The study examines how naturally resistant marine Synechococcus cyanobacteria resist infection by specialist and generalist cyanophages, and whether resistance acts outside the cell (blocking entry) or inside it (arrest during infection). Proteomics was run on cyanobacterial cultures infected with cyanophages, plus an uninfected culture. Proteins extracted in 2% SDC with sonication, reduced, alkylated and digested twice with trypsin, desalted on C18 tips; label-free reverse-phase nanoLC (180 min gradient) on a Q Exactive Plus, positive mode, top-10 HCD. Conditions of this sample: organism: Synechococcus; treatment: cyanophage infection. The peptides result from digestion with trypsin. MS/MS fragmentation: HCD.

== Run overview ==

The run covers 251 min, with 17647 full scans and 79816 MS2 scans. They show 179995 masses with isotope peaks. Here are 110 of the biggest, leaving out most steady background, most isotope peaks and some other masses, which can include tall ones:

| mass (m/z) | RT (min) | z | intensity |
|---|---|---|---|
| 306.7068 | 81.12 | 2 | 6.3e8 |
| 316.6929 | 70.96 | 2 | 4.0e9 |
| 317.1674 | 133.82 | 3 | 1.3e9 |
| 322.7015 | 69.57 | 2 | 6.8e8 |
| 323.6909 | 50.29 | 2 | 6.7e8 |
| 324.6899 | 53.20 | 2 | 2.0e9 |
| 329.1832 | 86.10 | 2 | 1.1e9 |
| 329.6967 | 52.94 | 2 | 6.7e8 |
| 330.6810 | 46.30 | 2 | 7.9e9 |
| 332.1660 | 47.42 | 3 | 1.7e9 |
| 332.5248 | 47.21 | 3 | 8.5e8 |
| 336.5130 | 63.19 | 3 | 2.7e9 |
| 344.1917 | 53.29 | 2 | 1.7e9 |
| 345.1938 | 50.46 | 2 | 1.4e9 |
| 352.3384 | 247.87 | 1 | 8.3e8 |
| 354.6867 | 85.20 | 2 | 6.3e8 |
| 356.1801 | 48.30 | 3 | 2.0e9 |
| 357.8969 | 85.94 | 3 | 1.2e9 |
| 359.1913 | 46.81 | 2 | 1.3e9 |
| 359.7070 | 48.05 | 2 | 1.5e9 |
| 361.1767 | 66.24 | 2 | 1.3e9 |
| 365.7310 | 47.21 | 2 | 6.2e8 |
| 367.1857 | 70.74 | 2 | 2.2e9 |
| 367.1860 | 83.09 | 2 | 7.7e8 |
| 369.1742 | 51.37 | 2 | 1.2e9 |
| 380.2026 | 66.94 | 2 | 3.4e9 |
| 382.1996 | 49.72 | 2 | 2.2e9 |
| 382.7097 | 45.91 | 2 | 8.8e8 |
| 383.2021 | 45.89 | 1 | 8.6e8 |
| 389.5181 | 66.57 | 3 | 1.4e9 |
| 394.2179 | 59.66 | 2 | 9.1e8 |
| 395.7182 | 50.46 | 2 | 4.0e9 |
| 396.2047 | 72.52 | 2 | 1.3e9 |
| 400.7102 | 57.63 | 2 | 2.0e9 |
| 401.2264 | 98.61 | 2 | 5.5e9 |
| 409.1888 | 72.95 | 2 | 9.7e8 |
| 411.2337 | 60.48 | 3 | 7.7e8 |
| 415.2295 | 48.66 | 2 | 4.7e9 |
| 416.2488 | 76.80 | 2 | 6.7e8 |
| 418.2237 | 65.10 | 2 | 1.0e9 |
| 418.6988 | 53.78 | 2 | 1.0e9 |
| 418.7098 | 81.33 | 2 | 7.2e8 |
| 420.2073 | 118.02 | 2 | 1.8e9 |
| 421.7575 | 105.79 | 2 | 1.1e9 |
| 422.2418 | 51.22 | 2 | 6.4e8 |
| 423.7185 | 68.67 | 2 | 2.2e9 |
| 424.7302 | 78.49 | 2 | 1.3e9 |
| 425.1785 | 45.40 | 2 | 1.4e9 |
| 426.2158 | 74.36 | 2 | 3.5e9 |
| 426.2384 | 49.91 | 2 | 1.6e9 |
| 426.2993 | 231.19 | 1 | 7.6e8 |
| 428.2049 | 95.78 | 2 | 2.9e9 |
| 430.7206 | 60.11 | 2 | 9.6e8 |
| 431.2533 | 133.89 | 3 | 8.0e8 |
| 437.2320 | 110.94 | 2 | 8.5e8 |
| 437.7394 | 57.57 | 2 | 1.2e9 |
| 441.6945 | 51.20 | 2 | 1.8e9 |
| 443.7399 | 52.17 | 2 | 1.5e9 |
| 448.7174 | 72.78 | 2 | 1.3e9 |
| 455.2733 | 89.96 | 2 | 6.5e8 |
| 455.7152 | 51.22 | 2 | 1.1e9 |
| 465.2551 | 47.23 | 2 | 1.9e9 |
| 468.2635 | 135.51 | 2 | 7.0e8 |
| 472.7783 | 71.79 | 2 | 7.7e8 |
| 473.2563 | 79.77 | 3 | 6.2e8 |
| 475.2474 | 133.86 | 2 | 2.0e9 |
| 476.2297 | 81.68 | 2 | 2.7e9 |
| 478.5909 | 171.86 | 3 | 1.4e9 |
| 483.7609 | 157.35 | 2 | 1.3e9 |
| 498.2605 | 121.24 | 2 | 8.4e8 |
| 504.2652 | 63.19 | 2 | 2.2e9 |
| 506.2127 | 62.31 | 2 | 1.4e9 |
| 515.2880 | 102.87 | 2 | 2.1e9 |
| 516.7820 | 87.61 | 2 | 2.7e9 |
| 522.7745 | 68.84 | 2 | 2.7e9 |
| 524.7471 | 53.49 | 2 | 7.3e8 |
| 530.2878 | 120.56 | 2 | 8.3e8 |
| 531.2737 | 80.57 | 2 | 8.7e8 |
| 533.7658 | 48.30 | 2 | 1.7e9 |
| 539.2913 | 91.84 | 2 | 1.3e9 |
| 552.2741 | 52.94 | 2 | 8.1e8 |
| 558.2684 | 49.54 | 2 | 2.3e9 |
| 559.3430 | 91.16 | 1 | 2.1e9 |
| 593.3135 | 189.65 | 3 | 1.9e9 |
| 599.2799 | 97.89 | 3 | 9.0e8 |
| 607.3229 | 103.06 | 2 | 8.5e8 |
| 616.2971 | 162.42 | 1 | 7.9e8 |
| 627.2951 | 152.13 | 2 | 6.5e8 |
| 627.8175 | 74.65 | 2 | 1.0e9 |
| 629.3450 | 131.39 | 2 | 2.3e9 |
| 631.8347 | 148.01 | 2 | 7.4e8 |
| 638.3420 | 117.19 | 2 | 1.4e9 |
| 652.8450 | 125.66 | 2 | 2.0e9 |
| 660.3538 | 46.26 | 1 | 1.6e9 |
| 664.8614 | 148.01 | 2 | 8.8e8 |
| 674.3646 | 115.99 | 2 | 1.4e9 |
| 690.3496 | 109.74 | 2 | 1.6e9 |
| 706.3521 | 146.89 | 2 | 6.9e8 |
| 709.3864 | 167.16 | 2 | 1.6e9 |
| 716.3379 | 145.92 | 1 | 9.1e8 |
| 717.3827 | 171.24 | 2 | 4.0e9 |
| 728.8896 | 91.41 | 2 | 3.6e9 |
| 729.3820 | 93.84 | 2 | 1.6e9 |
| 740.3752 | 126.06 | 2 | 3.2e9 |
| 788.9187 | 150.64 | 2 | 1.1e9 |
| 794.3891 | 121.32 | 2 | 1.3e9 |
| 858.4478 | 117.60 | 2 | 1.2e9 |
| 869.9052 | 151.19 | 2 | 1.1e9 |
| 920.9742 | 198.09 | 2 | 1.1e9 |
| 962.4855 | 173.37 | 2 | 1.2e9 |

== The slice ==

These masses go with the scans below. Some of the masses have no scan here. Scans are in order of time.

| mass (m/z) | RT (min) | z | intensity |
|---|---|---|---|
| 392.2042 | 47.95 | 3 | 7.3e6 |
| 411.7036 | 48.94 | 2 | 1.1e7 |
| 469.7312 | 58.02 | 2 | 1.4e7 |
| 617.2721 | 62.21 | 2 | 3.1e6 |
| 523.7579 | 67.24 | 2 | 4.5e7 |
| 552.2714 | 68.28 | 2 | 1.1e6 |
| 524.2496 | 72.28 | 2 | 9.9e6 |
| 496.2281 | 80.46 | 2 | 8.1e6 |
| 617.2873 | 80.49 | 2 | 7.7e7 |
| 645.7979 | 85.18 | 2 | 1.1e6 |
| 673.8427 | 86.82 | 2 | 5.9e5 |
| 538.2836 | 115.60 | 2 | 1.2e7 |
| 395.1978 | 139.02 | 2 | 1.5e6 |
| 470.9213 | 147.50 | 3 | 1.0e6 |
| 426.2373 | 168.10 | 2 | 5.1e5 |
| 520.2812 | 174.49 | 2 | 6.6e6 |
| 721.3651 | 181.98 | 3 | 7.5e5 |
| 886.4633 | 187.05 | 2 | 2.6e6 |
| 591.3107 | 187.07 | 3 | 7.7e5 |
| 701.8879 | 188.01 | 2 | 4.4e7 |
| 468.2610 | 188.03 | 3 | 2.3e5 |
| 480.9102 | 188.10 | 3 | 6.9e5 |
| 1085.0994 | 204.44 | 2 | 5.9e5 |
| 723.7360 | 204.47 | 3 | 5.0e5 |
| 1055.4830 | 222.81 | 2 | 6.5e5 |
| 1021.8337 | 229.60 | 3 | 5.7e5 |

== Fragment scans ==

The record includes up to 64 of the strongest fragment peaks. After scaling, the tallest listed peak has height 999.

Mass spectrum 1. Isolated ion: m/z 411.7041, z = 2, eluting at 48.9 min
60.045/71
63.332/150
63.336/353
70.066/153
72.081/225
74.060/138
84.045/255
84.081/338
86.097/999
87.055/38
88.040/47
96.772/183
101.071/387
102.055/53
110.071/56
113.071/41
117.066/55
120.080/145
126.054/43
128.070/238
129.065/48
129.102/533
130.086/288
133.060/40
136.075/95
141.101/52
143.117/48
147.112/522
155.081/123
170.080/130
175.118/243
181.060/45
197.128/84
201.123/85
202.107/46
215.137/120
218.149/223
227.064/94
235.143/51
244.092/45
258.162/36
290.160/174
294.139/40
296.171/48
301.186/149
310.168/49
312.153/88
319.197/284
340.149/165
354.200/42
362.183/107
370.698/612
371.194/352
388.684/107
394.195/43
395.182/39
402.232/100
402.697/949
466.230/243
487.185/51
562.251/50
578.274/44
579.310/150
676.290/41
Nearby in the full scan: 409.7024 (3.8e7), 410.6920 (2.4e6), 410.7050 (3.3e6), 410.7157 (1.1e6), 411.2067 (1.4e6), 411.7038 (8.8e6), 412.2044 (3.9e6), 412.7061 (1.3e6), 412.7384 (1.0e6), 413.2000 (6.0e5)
Fragment annotation: Imm-T 74.060; Imm-Q-NH3 84.045; Imm-K-NH3 84.081; Imm-L/I 86.097; Imm-D 88.040; a1 101.071; y1-H2O 129.102; y1-NH3 130.086; y1 147.112; y2-NH3 201.123; y2 218.149; b2-NH3 227.064; b2 244.092; y5-CH4SO 2+ 258.162; y5 2+ 290.160; y3-H2O 301.186; y3 319.197; b3-NH3 340.149; y4-CH4SO 402.232; precursor-H2O 2+ 402.697; y4 466.230; b4-NH3 487.185; y5 579.310; b6 676.290
Putative peptide: QDLM[Oxidation]TAK
Estimated probability: 0.99

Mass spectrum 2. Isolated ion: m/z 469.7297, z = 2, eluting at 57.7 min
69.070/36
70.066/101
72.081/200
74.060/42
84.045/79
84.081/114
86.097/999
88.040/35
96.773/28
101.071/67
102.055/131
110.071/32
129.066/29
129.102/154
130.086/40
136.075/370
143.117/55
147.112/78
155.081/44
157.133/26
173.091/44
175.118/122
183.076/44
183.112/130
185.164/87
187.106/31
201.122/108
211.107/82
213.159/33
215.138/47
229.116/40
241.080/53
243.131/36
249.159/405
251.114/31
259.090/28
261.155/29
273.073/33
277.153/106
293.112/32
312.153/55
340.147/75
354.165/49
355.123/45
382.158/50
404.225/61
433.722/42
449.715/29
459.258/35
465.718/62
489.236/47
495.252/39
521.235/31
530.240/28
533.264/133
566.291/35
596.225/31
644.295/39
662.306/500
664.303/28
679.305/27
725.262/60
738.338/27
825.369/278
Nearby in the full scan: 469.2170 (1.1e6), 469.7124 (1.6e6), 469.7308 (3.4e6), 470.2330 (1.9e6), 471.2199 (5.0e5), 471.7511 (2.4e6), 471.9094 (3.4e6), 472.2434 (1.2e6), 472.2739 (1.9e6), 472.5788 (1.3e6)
Fragment annotation: Imm-T 74.060; Imm-E-H2O 84.045; Imm-L/I 86.097; Imm-Q 101.071; Imm-E 102.055; Imm-Y 136.075; y1 175.118; int(EE-H2O) 241.080; a2 249.159; int(EE) 259.090; b2 277.153; int(YE) 293.112; y3 404.225; y4 533.264; y5-H2O 644.295; y5 662.306; y6 825.369
Putative peptide: IYEETQR
Estimated probability: 0.99

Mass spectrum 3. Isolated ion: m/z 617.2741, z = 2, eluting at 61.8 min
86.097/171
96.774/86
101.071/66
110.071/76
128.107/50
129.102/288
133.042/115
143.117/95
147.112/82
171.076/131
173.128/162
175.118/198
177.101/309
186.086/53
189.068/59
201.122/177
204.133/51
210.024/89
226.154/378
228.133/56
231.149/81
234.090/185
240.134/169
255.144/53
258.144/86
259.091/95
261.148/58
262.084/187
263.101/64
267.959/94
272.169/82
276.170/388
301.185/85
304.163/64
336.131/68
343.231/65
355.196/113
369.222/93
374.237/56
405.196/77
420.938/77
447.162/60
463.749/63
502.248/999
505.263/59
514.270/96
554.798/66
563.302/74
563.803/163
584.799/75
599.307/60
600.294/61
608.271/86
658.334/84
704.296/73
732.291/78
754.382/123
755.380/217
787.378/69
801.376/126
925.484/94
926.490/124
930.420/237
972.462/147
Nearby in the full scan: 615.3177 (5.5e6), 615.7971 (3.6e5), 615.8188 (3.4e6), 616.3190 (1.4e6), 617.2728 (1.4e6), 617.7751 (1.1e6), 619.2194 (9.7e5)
Fragment annotation: Imm-Q 101.071; a1 133.042; a2 234.090; y2-H2O 259.091; b2 262.084; int(PKE) 355.196; y3 405.196; b4 447.162; y4 502.248; precursor-H2O 2+ 608.271; y6 658.334; a7 704.296; b7 732.291; y7 787.378; y9 972.462
Putative peptide: C[Carbamidomethyl]TGQEGVPKEE
Estimated probability: 0.99

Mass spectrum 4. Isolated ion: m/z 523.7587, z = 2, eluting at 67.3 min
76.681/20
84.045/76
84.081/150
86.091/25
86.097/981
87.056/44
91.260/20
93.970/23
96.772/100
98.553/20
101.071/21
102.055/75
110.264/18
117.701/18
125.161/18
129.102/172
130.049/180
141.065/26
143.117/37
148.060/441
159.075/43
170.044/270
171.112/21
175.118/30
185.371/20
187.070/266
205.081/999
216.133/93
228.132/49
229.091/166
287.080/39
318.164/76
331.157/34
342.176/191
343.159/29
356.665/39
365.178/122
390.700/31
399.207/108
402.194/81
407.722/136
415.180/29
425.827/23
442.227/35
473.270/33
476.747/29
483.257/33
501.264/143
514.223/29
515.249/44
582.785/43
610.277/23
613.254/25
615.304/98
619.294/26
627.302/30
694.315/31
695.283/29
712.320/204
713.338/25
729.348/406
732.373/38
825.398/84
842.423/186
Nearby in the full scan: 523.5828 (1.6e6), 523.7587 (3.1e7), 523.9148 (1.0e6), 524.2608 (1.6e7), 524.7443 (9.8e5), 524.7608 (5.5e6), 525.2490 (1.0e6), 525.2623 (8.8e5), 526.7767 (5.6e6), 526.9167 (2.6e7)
Fragment annotation: Imm-E-H2O 84.045; Imm-K-NH3 84.081; Imm-L/I 86.097; Imm-N 87.056; Imm-E 102.055; y1-H2O 130.049; int(AV-CO) 143.117; y1 148.060; int(AV) 171.112; y2-H2O 187.070; y2 205.081; b2 216.133; int(NI) 228.132; int(NN) 229.091; y3 318.164; b3 331.157; int(NNI) 342.176; b7-NH3 2+ 356.665; b7 2+ 365.178; b4 402.194; y4-NH3 415.180; a5 473.270; b5-H2O 483.257; b5 501.264; precursor-NH3 2+ 515.249; b6 615.304; y6-H2O 627.302; b7-NH3 712.320; b7 729.348; b8-NH3 825.398; b8 842.423
Putative peptide: SKDAVNNIGE
Estimated probability: 0.99

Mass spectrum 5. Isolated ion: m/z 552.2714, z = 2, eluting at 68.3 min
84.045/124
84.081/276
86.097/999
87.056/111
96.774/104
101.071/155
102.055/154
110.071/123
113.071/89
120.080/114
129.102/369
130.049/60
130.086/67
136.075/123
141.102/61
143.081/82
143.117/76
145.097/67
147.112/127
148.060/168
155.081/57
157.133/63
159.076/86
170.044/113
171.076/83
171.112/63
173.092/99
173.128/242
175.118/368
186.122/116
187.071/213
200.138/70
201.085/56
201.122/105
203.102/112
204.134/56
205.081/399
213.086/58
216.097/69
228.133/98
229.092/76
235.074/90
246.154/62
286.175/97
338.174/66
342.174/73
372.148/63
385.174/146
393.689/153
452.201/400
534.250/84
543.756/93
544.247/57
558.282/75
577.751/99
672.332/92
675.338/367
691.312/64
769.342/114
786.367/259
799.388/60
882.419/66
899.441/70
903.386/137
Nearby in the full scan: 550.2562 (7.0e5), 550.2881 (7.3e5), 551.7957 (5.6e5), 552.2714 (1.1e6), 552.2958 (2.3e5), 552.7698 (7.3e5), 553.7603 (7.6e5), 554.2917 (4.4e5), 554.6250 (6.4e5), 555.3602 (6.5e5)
Relative to scan 4, this peptide measures about 57.03 Da heavier. Shared peaks include scan 4's y1 and y2. Shifted by that mass, divided by the ion's charge: scan 4's b5 to 558.282, b6 to 672.332, b7 to 786.367, b7 2+ to 393.689, b8 to 899.441.
Fragment annotation: Imm-E-H2O 84.045; Imm-L/I 86.097; Imm-N 87.056; Imm-E 102.055; y1-H2O 130.049; y1 148.060; y2-H2O 187.071; y2 205.081; int(NNI) 342.174; b7-NH3 2+ 385.174; b7 2+ 393.689; precursor-NH3 2+ 543.756; b5 558.282; b6 672.332; b7-NH3 769.342; b7 786.367; b8-NH3 882.419; b8 899.441
Putative peptide: SK[Carbamidomethyl]DAVNNIGE
Estimated probability: 0.50
Alternatives: SKD[Carbamidomethyl]AVNNIGE (confidence 0.10); [Carbamidomethyl]-SKDAVNNIGE (confidence 0.10)
Same sequence; the site is what is uncertain.

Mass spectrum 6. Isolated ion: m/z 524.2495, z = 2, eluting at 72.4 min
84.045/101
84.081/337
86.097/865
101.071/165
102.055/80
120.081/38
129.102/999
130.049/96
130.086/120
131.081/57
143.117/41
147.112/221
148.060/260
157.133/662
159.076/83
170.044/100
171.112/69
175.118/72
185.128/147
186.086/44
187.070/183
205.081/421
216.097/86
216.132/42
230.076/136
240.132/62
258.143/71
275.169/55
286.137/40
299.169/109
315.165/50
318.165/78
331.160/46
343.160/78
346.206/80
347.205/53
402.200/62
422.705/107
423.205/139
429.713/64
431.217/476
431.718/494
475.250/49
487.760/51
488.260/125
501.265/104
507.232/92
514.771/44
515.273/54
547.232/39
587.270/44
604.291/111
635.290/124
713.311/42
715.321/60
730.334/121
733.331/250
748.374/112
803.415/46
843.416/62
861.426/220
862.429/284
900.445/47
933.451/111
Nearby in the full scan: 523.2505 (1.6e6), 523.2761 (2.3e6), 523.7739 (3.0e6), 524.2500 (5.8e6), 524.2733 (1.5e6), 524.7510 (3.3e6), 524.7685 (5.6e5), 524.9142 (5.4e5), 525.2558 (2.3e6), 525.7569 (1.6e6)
Against scan 4, the neutral mass is about 0.98 Da heavier. Shared peaks include scan 4's b2, b3, b4, b5, y1, y2 and y3. Moved by the same mass: scan 4's b7 to 730.334, b8 to 843.416.
Fragment annotation: Imm-E-H2O 84.045; Imm-K-NH3 84.081; Imm-L/I 86.097; Imm-E 102.055; y1-H2O 130.049; y1 148.060; y2-H2O 187.070; y2 205.081; b2 216.132; int(DAV) 286.137; int(KDA) 315.165; y3 318.165; b3 331.160; int(NN[Deamidated]I) 343.160; b4 402.200; b5 501.265; y5 547.232; b7-NH3 713.311; b7 730.334; b8 843.416; b9 900.445
Putative peptide: SKDAVNN[Deamidated]IGE
Estimated probability: 0.65
Alternatives: SKDAVN[Deamidated]NIGE (confidence 0.35)
Same sequence; the site is what is uncertain.

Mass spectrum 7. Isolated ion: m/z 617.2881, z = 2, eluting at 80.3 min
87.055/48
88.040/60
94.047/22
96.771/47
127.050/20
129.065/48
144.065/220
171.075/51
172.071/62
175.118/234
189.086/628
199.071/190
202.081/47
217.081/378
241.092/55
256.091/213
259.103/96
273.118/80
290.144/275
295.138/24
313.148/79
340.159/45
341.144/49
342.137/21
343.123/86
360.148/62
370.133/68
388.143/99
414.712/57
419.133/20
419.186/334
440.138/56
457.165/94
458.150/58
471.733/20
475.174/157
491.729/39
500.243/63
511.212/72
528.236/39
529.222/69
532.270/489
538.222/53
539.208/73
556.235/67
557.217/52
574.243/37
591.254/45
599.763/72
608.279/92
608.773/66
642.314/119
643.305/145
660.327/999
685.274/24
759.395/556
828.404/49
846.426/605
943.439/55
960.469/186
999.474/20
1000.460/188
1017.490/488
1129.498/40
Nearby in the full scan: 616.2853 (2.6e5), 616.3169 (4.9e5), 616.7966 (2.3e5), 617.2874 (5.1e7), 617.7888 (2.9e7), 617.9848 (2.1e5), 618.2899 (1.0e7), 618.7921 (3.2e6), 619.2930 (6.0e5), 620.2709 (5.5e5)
Fragment annotation: Imm-N 87.055; a1 88.040; int(GN) 172.071; y1 175.118; a2 189.086; b2-H2O 199.071; int(NS) 202.081; b2 217.081; int(GNS-H2O) 241.092; b3-H2O 256.091; int(GNS) 259.103; y2-NH3 273.118; y2 290.144; a4 360.148; b4-H2O 370.133; b4 388.143; y7-H2O 2+ 414.712; y3 419.186; b5-H2O 457.165; b5-NH3 458.150; y8-H2O 2+ 471.733; b5 475.174; y9-H2O 2+ 500.243; y4 532.270; b6-H2O 556.235; b6-NH3 557.217; b6 574.243; precursor-H2O 2+ 608.279; precursor-NH3 2+ 608.773; y5-H2O 642.314; y5-NH3 643.305; y5 660.327; b7-NH3 685.274; y6 759.395; y7 846.426; y8-NH3 943.439; y8 960.469; y9-H2O 999.474; y9-NH3 1000.460; y9 1017.490
Putative peptide: DTGNSVQLEDR
Estimated probability: 0.99

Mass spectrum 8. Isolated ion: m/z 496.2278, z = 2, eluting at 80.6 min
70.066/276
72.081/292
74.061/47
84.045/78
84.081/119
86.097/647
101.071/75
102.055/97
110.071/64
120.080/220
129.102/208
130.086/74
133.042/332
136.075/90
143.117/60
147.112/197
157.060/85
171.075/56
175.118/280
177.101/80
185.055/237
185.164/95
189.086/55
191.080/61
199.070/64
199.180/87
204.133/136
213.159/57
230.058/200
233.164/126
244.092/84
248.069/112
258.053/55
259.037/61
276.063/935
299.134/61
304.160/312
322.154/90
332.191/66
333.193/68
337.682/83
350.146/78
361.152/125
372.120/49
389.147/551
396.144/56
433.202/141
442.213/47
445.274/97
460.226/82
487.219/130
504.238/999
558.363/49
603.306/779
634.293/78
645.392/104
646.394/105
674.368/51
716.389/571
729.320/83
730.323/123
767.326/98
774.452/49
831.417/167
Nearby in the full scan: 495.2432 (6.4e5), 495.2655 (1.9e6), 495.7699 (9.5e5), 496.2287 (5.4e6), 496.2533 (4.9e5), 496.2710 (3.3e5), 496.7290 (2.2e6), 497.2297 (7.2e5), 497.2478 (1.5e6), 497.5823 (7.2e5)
Fragment annotation: Imm-V 72.081; Imm-E-H2O 84.045; Imm-L/I 86.097; Imm-E 102.055; a1 133.042; y1 175.118; int(LV-CO) 185.164; int(LV) 213.159; a2 248.069; b2-H2O 258.053; b2 276.063; y2 304.160; a3 361.152; b3 389.147; y3 433.202; precursor-H2O 2+ 487.219; y4 504.238; y5 603.306; y6 716.389; y7 831.417
Putative peptide: C[Carbamidomethyl]DLVAEER
Estimated probability: 0.99

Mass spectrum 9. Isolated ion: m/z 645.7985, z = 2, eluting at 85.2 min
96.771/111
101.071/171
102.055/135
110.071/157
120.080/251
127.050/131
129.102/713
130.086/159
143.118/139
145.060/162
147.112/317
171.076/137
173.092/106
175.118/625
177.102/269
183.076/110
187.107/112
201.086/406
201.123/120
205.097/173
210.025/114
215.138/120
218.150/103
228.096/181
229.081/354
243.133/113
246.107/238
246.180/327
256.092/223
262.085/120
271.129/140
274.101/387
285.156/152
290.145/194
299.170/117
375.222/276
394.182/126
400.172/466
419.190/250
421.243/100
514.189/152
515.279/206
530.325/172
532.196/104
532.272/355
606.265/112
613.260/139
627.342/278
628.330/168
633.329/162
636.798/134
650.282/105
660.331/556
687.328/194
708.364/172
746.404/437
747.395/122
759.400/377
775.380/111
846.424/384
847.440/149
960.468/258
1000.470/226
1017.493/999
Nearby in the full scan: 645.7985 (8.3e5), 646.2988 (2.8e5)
Relative to scan 7, the neutral mass is about 57.02 Da heavier. Recurring here: that scan's y2, y3, y4, y5, y6, y7, y8 and y9. Moved by the same mass: that scan's b2 to 274.101, b5 to 532.196.
Fragment annotation: Imm-Q 101.071; Imm-E 102.055; a1 145.060; y1 175.118; a2 246.107; b2-H2O 256.092; b2 274.101; y2 290.145; y3 419.190; b5-H2O 514.189; b5 532.196; y4 532.272; b6-H2O 613.260; precursor-H2O 2+ 636.798; y5 660.331; y6 759.400; y7 846.424; y8 960.468; y9-NH3 1000.470; y9 1017.493
Putative peptide: [Carbamidomethyl]-DTGNSVQLEDR
Estimated probability: 0.60
Alternatives: D[Carbamidomethyl]TGNSVQLEDR (confidence 0.15)
Same sequence; the site is what is uncertain.

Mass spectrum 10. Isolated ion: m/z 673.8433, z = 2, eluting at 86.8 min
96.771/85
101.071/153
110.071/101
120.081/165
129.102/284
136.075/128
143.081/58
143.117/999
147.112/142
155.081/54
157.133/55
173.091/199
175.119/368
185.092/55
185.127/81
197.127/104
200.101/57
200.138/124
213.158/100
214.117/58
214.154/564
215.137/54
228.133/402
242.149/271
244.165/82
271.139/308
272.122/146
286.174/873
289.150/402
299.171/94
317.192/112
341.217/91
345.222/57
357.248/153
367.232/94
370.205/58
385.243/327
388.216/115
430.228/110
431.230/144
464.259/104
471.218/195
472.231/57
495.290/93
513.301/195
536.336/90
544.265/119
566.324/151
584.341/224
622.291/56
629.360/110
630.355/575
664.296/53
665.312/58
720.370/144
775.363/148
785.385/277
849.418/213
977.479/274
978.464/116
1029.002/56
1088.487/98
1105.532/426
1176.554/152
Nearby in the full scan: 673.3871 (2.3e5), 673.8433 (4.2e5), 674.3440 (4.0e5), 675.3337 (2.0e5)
Fragment annotation: Imm-Q 101.071; Imm-F 120.081; a1 143.117; y1 175.119; a2 214.154; b2 242.149; y3 317.192; b3 370.205; y4 464.259; y9-H2O 2+ 544.265; y6 720.370; y7 849.418; y8 977.479; y9 1105.532; y10 1176.554
Putative peptide: [Carbamidomethyl]-LAQQEQQFAAR
Estimated probability: 0.70

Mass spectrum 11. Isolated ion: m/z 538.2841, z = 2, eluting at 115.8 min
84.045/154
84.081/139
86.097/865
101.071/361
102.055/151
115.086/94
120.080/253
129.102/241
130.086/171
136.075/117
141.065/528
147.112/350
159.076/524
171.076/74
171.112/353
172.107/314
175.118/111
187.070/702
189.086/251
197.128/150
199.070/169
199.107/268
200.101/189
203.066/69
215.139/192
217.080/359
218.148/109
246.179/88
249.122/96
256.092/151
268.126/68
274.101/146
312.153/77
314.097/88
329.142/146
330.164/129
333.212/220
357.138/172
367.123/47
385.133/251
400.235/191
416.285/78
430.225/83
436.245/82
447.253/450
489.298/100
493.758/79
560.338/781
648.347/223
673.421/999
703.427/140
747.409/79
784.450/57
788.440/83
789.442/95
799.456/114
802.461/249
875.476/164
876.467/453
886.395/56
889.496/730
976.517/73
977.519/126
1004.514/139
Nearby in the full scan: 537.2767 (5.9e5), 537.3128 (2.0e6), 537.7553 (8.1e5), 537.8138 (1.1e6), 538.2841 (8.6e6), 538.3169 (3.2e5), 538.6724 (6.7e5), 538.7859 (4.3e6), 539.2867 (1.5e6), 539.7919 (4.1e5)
Fragment annotation: Imm-E-H2O 84.045; Imm-K-NH3 84.081; Imm-L/I 86.097; Imm-E 102.055; y1-H2O 129.102; y1-NH3 130.086; y1 147.112; a2 159.076; b2 187.070; int(SE-CO) 189.086; int(SE-H2O) 199.070; int(DS) 203.066; int(SE) 217.080; y2 246.179; b3-H2O 256.092; b3 274.101; int(SEL-H2O) 312.153; int(SEL) 330.164; y3 333.212; b4-H2O 385.133; y4-NH3 430.225; y8-H2O 2+ 436.245; y4 447.253; y9-H2O 2+ 493.758; y5 560.338; y6 673.421; y7-H2O 784.450; y7 802.461; y8 889.496; y9 1004.514
Putative peptide: ADSELLNSVK
Estimated probability: 0.99

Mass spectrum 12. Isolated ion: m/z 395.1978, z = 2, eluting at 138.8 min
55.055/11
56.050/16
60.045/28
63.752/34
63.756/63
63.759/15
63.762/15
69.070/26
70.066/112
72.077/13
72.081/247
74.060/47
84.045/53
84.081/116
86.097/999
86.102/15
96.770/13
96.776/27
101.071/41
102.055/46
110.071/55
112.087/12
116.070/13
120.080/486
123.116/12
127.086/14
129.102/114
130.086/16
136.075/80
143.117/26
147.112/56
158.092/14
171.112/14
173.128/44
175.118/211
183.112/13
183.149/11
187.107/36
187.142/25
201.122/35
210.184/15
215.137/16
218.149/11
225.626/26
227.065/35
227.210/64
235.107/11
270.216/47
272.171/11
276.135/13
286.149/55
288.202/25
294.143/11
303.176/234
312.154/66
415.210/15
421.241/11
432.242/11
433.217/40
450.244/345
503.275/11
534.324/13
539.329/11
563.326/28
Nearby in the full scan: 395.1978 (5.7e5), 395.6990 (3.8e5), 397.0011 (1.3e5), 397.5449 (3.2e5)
Fragment annotation: Imm-T 74.060; a1 84.045; Imm-K-NH3 84.081; Imm-L/I 86.097; Imm-Q 101.071; y1-H2O 129.102; y1-NH3 130.086; y1 147.112; y2-NH3 201.122; y2 218.149; y4 2+ 225.626; b2 227.065; a3 312.154; y4-NH3 433.217; y4 450.244; y5 563.326
Putative peptide: [Gln->pyro-Glu]-QDLMTAK
Estimated probability: 0.65

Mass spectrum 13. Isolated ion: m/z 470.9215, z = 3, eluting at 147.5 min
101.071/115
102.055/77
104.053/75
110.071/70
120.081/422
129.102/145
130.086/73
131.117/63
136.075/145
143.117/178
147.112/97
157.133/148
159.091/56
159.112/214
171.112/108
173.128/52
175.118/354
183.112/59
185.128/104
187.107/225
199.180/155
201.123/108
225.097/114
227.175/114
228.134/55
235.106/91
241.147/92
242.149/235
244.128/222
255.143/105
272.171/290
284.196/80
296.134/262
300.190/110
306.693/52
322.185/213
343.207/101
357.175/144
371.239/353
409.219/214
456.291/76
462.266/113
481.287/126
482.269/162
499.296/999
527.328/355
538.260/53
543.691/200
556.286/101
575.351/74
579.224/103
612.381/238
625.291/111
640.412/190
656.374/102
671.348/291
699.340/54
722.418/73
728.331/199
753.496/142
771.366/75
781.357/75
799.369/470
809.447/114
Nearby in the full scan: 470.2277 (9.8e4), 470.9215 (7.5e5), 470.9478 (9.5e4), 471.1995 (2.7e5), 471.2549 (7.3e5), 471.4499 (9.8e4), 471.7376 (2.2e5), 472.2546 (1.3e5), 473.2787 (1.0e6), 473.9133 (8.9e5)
Fragment annotation: Imm-Q 101.071; Imm-H 110.071; Imm-F 120.081; int(AI-CO) 157.133; y1 175.118; int(AI) 185.128; b2 225.097; int(QV) 228.134; int(IQ) 242.149; y2-NH3 255.143; y2 272.171; b3 296.134; y5 2+ 306.693; int(HAI) 322.185; int(N[Deamidated]GAI) 357.175; y3 371.239; b4 409.219; y4-H2O 481.287; y4-NH3 482.269; y4 499.296; b5 556.286; y5 612.381; b7 728.331; b8-H2O 781.357; b8 799.369
Putative peptide: SHAIFN[Deamidated]GAIQVPR
Estimated probability: 0.98

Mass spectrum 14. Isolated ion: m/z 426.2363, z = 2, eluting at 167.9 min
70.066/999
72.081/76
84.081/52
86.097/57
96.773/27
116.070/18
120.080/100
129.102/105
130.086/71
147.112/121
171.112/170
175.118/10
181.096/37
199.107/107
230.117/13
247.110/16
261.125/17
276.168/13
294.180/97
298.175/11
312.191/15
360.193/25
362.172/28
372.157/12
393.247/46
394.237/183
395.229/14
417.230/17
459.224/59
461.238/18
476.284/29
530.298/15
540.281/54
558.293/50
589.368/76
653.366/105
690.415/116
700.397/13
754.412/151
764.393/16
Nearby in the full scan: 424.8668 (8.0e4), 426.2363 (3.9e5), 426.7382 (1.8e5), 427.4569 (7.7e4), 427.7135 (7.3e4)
Fragment annotation: Imm-P 70.066; Imm-V 72.081; Imm-K-NH3 84.081; Imm-L/I 86.097; Imm-F 120.080; y1-H2O 129.102; y1-NH3 130.086; y1 147.112; a2 171.112; b2-H2O 181.096; b2 199.107; int(M[Oxidation]V) 247.110; int(LM[Oxidation]) 261.125; y2-H2O 276.168; y2 294.180; b3 312.191; int(LM[Oxidation]V) 360.193; int(TLM[Oxidation]) 362.172; y3 393.247; precursor-CH4SO 2+ 394.237; b4-CH4SO 395.229; precursor-H2O 2+ 417.230; b4 459.224; int(TLM[Oxidation]V) 461.238; y4-CH4SO 476.284; a5 530.298; y4 540.281; b5 558.293; y5-CH4SO 589.368; y5 653.366; y6-CH4SO 690.415; y6 754.412
Putative peptide: PTLM[Oxidation]VFK
Estimated probability: 0.99

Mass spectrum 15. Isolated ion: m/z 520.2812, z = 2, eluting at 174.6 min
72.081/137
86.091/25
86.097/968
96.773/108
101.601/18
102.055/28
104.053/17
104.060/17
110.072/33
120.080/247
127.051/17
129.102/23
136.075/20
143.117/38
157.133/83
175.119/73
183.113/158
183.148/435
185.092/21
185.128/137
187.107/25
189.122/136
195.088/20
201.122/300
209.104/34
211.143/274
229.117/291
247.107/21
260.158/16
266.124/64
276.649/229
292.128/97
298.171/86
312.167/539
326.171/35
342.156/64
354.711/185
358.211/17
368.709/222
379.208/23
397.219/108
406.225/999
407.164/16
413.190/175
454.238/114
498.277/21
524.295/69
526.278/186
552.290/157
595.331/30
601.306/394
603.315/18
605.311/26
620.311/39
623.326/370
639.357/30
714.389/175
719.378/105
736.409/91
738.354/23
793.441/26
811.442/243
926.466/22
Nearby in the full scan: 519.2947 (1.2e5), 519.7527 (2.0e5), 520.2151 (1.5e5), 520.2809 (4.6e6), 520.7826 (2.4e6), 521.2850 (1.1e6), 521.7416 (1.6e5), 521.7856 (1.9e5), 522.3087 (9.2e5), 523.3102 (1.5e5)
Fragment annotation: Imm-L/I 86.097; Imm-H 110.072; Imm-F 120.080; int(AL-CO) 157.133; int(PL-CO) 183.148; int(AL) 185.128; y2 189.122; int(GH) 195.088; a2 201.122; int(HA) 209.104; int(PL) 211.143; b2 229.117; y3 260.158; int(GHA) 266.124; a3 298.171; b3 326.171; int(FGH) 342.156; int(PLF) 358.211; y4-H2O 379.208; y4 397.219; y8 2+ 406.225; int(FGHA) 413.190; y5 454.238; int(PLFGH) 552.290; y6 601.306; int(PLFGHA) 623.326; y7 714.389; y8 811.442; y9 926.466
Putative peptide: LDPLFGHALG
Estimated probability: 0.99

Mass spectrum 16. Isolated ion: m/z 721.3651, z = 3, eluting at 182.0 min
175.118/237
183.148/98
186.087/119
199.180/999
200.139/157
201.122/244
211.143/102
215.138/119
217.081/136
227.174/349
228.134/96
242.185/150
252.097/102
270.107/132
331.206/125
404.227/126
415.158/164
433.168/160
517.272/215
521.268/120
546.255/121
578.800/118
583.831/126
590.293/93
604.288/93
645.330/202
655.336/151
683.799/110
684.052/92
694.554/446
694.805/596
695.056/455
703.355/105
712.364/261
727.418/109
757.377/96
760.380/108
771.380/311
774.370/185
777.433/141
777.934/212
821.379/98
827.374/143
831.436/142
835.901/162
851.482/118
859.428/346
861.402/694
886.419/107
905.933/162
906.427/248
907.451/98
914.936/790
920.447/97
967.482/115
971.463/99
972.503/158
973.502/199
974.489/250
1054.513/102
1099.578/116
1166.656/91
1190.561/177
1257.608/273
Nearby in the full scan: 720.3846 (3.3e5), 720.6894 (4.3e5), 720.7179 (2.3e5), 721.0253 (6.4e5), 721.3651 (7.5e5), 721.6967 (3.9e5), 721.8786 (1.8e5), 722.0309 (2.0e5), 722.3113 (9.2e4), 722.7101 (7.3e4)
Fragment annotation: y1 175.118; a2 242.185; y3 331.206; y5 517.272; y6 645.330; b5 655.336; b6 712.364; y7 774.370; a7 831.436; b7 859.428; y8 861.402; b8 972.503; y9 974.489; y11 1190.561
Putative peptide: [Carbamidomethyl]-VLQQEGFISEISEQGEGVR
Estimated probability: 0.60
Alternatives: VLQQE[Carbamidomethyl]GFISEISEQGEGVR (confidence 0.05)
Same sequence; the site is what is uncertain.

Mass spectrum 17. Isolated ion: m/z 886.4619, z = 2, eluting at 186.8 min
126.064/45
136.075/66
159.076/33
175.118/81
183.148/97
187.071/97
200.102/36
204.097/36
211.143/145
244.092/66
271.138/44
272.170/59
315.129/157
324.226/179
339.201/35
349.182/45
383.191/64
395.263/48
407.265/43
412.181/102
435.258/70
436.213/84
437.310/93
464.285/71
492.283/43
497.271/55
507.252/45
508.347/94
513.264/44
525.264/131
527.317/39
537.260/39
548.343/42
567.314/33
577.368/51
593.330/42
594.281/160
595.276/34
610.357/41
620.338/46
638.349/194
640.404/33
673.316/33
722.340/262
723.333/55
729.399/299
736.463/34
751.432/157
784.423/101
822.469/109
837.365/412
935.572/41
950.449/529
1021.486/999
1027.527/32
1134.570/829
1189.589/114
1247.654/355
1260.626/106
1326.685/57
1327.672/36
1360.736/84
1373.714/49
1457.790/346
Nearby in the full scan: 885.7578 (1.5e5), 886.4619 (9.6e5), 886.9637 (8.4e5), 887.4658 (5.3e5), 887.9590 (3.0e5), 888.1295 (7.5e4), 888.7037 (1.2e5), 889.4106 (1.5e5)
Fragment annotation: a2 159.076; y1 175.118; int(PL-CO) 183.148; b2 187.071; int(PL) 211.143; int(DQ) 244.092; b3 315.129; int(PLL) 324.226; int(QPL) 339.201; y3 349.182; b4 412.181; y4 436.213; int(PLLL) 437.310; a5 497.271; b5-H2O 507.252; int(PLLLA) 508.347; b5 525.264; y5 537.260; y6 594.281; a6 610.357; b6-H2O 620.338; b6 638.349; y7 722.340; y14 2+ 729.399; b7 751.432; y15-H2O 2+ 784.423; b8 822.469; y8 837.365; y9 950.449; y10 1021.486; y11 1134.570; y12 1247.654; y13 1360.736; y14 1457.790
Putative peptide: ADQPLLLALDQGTSSSR
Estimated probability: 0.99
Probably co-isolated: AAGAELAGDEDLVETIAK (2+), giving b3 200.102; b4 271.138; b6 513.264; y11 1189.589; y12 1260.626; y13 1373.714

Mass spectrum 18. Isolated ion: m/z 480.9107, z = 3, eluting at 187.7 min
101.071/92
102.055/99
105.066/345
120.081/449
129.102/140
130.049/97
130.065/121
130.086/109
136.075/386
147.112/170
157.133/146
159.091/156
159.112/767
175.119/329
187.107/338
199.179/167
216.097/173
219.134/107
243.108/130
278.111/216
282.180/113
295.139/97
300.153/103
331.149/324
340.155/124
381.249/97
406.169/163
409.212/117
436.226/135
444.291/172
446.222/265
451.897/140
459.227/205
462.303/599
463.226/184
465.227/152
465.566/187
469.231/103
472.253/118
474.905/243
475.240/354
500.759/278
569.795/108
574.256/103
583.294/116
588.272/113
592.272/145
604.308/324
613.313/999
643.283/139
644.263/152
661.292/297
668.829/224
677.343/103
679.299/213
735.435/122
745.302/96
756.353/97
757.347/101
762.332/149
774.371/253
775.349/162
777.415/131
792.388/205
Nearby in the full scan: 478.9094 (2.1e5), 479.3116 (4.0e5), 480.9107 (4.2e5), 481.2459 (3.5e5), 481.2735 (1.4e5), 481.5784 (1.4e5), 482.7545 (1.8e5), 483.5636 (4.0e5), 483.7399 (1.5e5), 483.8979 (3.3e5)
Fragment annotation: Imm-Q 101.071; Imm-F 120.081; y1 175.119; b2 216.097; int(LIGP) 381.249; y7-H2O 2+ 409.212; y12 3+ 451.897; precursor-H2O 3+ 474.905; precursor-H2O 3+ isotope 475.240; y10 2+ 569.795; b6-H2O 588.272; y11-H2O 2+ 604.308; y11 2+ 613.313; y12-NH3 2+ 668.829; y12 2+ 677.343
Putative peptide: SQSGVFLIGPLER + a calcium ion in place of two protons (+37.947 Da) (site open)
Estimated probability: 0.30

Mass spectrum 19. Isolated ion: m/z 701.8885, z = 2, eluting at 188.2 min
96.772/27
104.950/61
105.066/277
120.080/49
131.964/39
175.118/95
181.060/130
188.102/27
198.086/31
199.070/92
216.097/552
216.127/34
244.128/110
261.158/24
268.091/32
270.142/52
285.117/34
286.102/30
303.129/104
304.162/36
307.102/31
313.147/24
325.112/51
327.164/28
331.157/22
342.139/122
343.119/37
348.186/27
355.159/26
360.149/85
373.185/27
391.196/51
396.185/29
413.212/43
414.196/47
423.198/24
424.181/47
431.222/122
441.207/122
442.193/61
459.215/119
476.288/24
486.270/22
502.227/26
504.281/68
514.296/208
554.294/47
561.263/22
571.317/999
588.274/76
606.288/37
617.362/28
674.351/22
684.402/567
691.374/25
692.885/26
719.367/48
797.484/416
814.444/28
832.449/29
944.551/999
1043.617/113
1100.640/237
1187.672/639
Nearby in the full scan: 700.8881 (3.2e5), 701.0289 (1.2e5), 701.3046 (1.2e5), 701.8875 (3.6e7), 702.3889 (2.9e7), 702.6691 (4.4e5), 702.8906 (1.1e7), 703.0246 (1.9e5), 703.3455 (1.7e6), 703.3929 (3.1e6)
Fragment annotation: Imm-F 120.080; y1 175.118; a2 188.102; b2-H2O 198.086; b2-NH3 199.070; b2 216.097; int(SGV) 244.128; int(FL) 261.158; b3-H2O 285.117; b3-NH3 286.102; b3 303.129; y2 304.162; b4-H2O 342.139; b4-NH3 343.119; b4 360.149; int(SGVF) 391.196; a5 431.222; b5-H2O 441.207; b5-NH3 442.193; b5 459.215; y4 514.296; y5-NH3 554.294; y5 571.317; b6-H2O 588.274; b6 606.288; y6 684.402; a7 691.374; precursor-H2O 2+ 692.885; b7 719.367; y7 797.484; b8-H2O 814.444; b8 832.449; y8 944.551; y9 1043.617; y10 1100.640; y11 1187.672
Putative peptide: SQSGVFLIGPLER
Estimated probability: 0.99

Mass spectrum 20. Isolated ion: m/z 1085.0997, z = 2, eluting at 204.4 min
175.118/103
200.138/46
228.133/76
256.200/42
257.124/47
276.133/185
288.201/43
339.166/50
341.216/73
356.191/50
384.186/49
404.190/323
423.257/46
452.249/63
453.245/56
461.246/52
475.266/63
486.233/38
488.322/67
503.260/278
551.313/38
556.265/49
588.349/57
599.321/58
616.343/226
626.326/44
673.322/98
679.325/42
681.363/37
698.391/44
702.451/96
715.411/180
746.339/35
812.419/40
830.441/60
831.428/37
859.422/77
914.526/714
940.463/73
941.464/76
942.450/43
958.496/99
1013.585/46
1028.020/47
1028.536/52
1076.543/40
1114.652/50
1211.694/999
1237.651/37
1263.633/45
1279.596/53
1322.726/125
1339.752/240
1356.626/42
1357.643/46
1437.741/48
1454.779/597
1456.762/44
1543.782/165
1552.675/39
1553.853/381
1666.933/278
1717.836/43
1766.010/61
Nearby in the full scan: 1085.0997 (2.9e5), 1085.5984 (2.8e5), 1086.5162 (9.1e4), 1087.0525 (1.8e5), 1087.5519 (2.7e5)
Fragment annotation: y1 175.118; int(QV-CO) 200.138; int(QV) 228.133; int(QQ) 257.124; b2 276.133; y2 288.201; int(QVL) 341.216; int(QQV) 356.191; b3 404.190; a4 475.266; b4-NH3 486.233; y4 488.322; b4 503.260; a5 588.349; b5-NH3 599.321; b5 616.343; b6-NH3 698.391; y6 702.451; b6 715.411; b7-H2O 812.419; b7 830.441; y8 914.526; b8-NH3 941.464; b8 958.496; y9 1013.585; y10 1114.652; y11 1211.694; b11-H2O 1237.651; y12-NH3 1322.726; y12 1339.752; y13-NH3 1437.741; y13 1454.779; y14 1553.853; y15 1666.933; y16 1766.010
Putative peptide: FQQVLVDQPTVPDTISILR
Estimated probability: 0.99

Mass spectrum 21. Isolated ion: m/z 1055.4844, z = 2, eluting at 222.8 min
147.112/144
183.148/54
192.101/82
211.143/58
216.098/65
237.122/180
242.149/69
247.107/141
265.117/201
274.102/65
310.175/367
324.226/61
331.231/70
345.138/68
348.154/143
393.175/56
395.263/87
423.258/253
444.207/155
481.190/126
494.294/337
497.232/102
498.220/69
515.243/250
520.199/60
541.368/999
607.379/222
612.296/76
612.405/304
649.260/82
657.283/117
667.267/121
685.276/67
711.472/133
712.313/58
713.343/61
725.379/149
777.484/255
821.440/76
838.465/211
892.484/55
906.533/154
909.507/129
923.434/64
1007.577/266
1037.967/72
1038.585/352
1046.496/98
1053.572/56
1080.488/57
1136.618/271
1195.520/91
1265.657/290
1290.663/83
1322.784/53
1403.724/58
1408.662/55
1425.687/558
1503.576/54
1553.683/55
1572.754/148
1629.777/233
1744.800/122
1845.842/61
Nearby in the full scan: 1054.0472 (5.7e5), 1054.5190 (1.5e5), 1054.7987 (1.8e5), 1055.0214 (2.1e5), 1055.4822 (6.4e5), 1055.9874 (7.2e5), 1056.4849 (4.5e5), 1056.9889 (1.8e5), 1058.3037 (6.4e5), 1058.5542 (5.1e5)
Fragment annotation: y1 147.112; a2 237.122; b2-H2O 247.107; b2 265.117; int(TDG) 274.102; y2 310.175; b3-H2O 348.154; y3 423.258; b4 481.190; y4 494.294; b5-H2O 520.199; y5 607.379; a6 657.283; b6-H2O 667.267; b6 685.276; y12 2+ 713.343; y7 777.484; y8 906.533; y16 2+ 923.434; y9 1007.577; y10 1136.618; y11 1265.657; y12-NH3 1408.662; y12 1425.687; b13 1503.576; y13 1572.754; y14 1629.777; y15 1744.800; y16 1845.842
Putative peptide: YTTDGFC[Carbamidomethyl]EETEGLLALYK
Estimated probability: 0.99

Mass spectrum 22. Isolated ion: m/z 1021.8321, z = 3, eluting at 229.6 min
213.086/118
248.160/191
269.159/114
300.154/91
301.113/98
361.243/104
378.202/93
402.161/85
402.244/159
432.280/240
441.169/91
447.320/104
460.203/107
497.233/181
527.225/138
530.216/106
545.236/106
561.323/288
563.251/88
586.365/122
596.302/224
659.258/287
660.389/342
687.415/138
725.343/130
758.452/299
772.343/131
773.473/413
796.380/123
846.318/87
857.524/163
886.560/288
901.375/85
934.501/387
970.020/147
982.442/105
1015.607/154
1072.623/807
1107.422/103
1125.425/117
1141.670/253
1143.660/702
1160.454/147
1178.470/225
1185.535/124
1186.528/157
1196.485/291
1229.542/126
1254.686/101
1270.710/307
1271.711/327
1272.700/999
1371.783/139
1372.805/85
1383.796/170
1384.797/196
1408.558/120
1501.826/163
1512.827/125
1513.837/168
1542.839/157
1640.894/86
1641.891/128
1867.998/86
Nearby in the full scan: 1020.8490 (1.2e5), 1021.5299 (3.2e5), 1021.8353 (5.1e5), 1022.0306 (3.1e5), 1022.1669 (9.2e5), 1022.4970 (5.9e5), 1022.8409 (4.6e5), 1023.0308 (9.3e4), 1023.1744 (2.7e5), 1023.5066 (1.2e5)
Fragment annotation: int(PD) 213.086; y2 248.160; int(VEA) 300.154; y3 361.243; y4 432.280; int(PDLGN) 497.233; b6-H2O 545.236; y5 561.323; b6 563.251; int(PDLGNV) 596.302; y6 660.389; y7 773.473; y8 886.560; y18 2+ 934.501; y19 2+ 970.020; y9 1015.607; y10 1072.623; y11 1143.660; b13-H2O 1178.470; b13 1196.485; y12-H2O 1254.686; y12 1272.700; b15 1408.558; y15 1542.839; y18 1867.998
Putative peptide: GMSTSVGDEGGFAPDLGNVEAGEILVEAITK
Estimated probability: 0.99

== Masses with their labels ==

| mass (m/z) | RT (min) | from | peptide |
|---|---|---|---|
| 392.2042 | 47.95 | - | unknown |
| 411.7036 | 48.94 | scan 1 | QDLM[Oxidation]TAK |
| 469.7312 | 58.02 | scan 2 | IYEETQR |
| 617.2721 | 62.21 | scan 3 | C[Carbamidomethyl]TGQEGVPKEE |
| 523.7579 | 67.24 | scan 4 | SKDAVNNIGE |
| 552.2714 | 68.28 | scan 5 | SK[Carbamidomethyl]DAVNNIGE (uncertain) |
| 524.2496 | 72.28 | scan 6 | SKDAVNN[Deamidated]IGE (site uncertain) |
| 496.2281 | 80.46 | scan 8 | C[Carbamidomethyl]DLVAEER |
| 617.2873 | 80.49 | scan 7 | DTGNSVQLEDR |
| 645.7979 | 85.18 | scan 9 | [Carbamidomethyl]-DTGNSVQLEDR (uncertain) |
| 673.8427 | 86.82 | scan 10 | [Carbamidomethyl]-LAQQEQQFAAR (uncertain) |
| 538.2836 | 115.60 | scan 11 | ADSELLNSVK |
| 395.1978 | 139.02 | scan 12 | [Gln->pyro-Glu]-QDLMTAK (uncertain) |
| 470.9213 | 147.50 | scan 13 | SHAIFN[Deamidated]GAIQVPR |
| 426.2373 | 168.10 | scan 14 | PTLM[Oxidation]VFK |
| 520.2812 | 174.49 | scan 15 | LDPLFGHALG |
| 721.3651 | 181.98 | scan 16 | [Carbamidomethyl]-VLQQEGFISEISEQGEGVR (uncertain) |
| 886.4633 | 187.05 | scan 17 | ADQPLLLALDQGTSSSR |
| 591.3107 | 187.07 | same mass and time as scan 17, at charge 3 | ADQPLLLALDQGTSSSR |
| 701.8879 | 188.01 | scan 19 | SQSGVFLIGPLER |
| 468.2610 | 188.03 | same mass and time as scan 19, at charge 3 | SQSGVFLIGPLER |
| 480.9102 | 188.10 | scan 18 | SQSGVFLIGPLER and a calcium ion in place of two protons (+37.947 Da), position not fixed by the fragments (only a guess) |
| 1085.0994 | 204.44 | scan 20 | FQQVLVDQPTVPDTISILR |
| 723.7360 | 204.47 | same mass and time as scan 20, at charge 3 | FQQVLVDQPTVPDTISILR |
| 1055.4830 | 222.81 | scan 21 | YTTDGFC[Carbamidomethyl]EETEGLLALYK |
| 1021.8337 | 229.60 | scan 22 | GMSTSVGDEGGFAPDLGNVEAGEILVEAITK |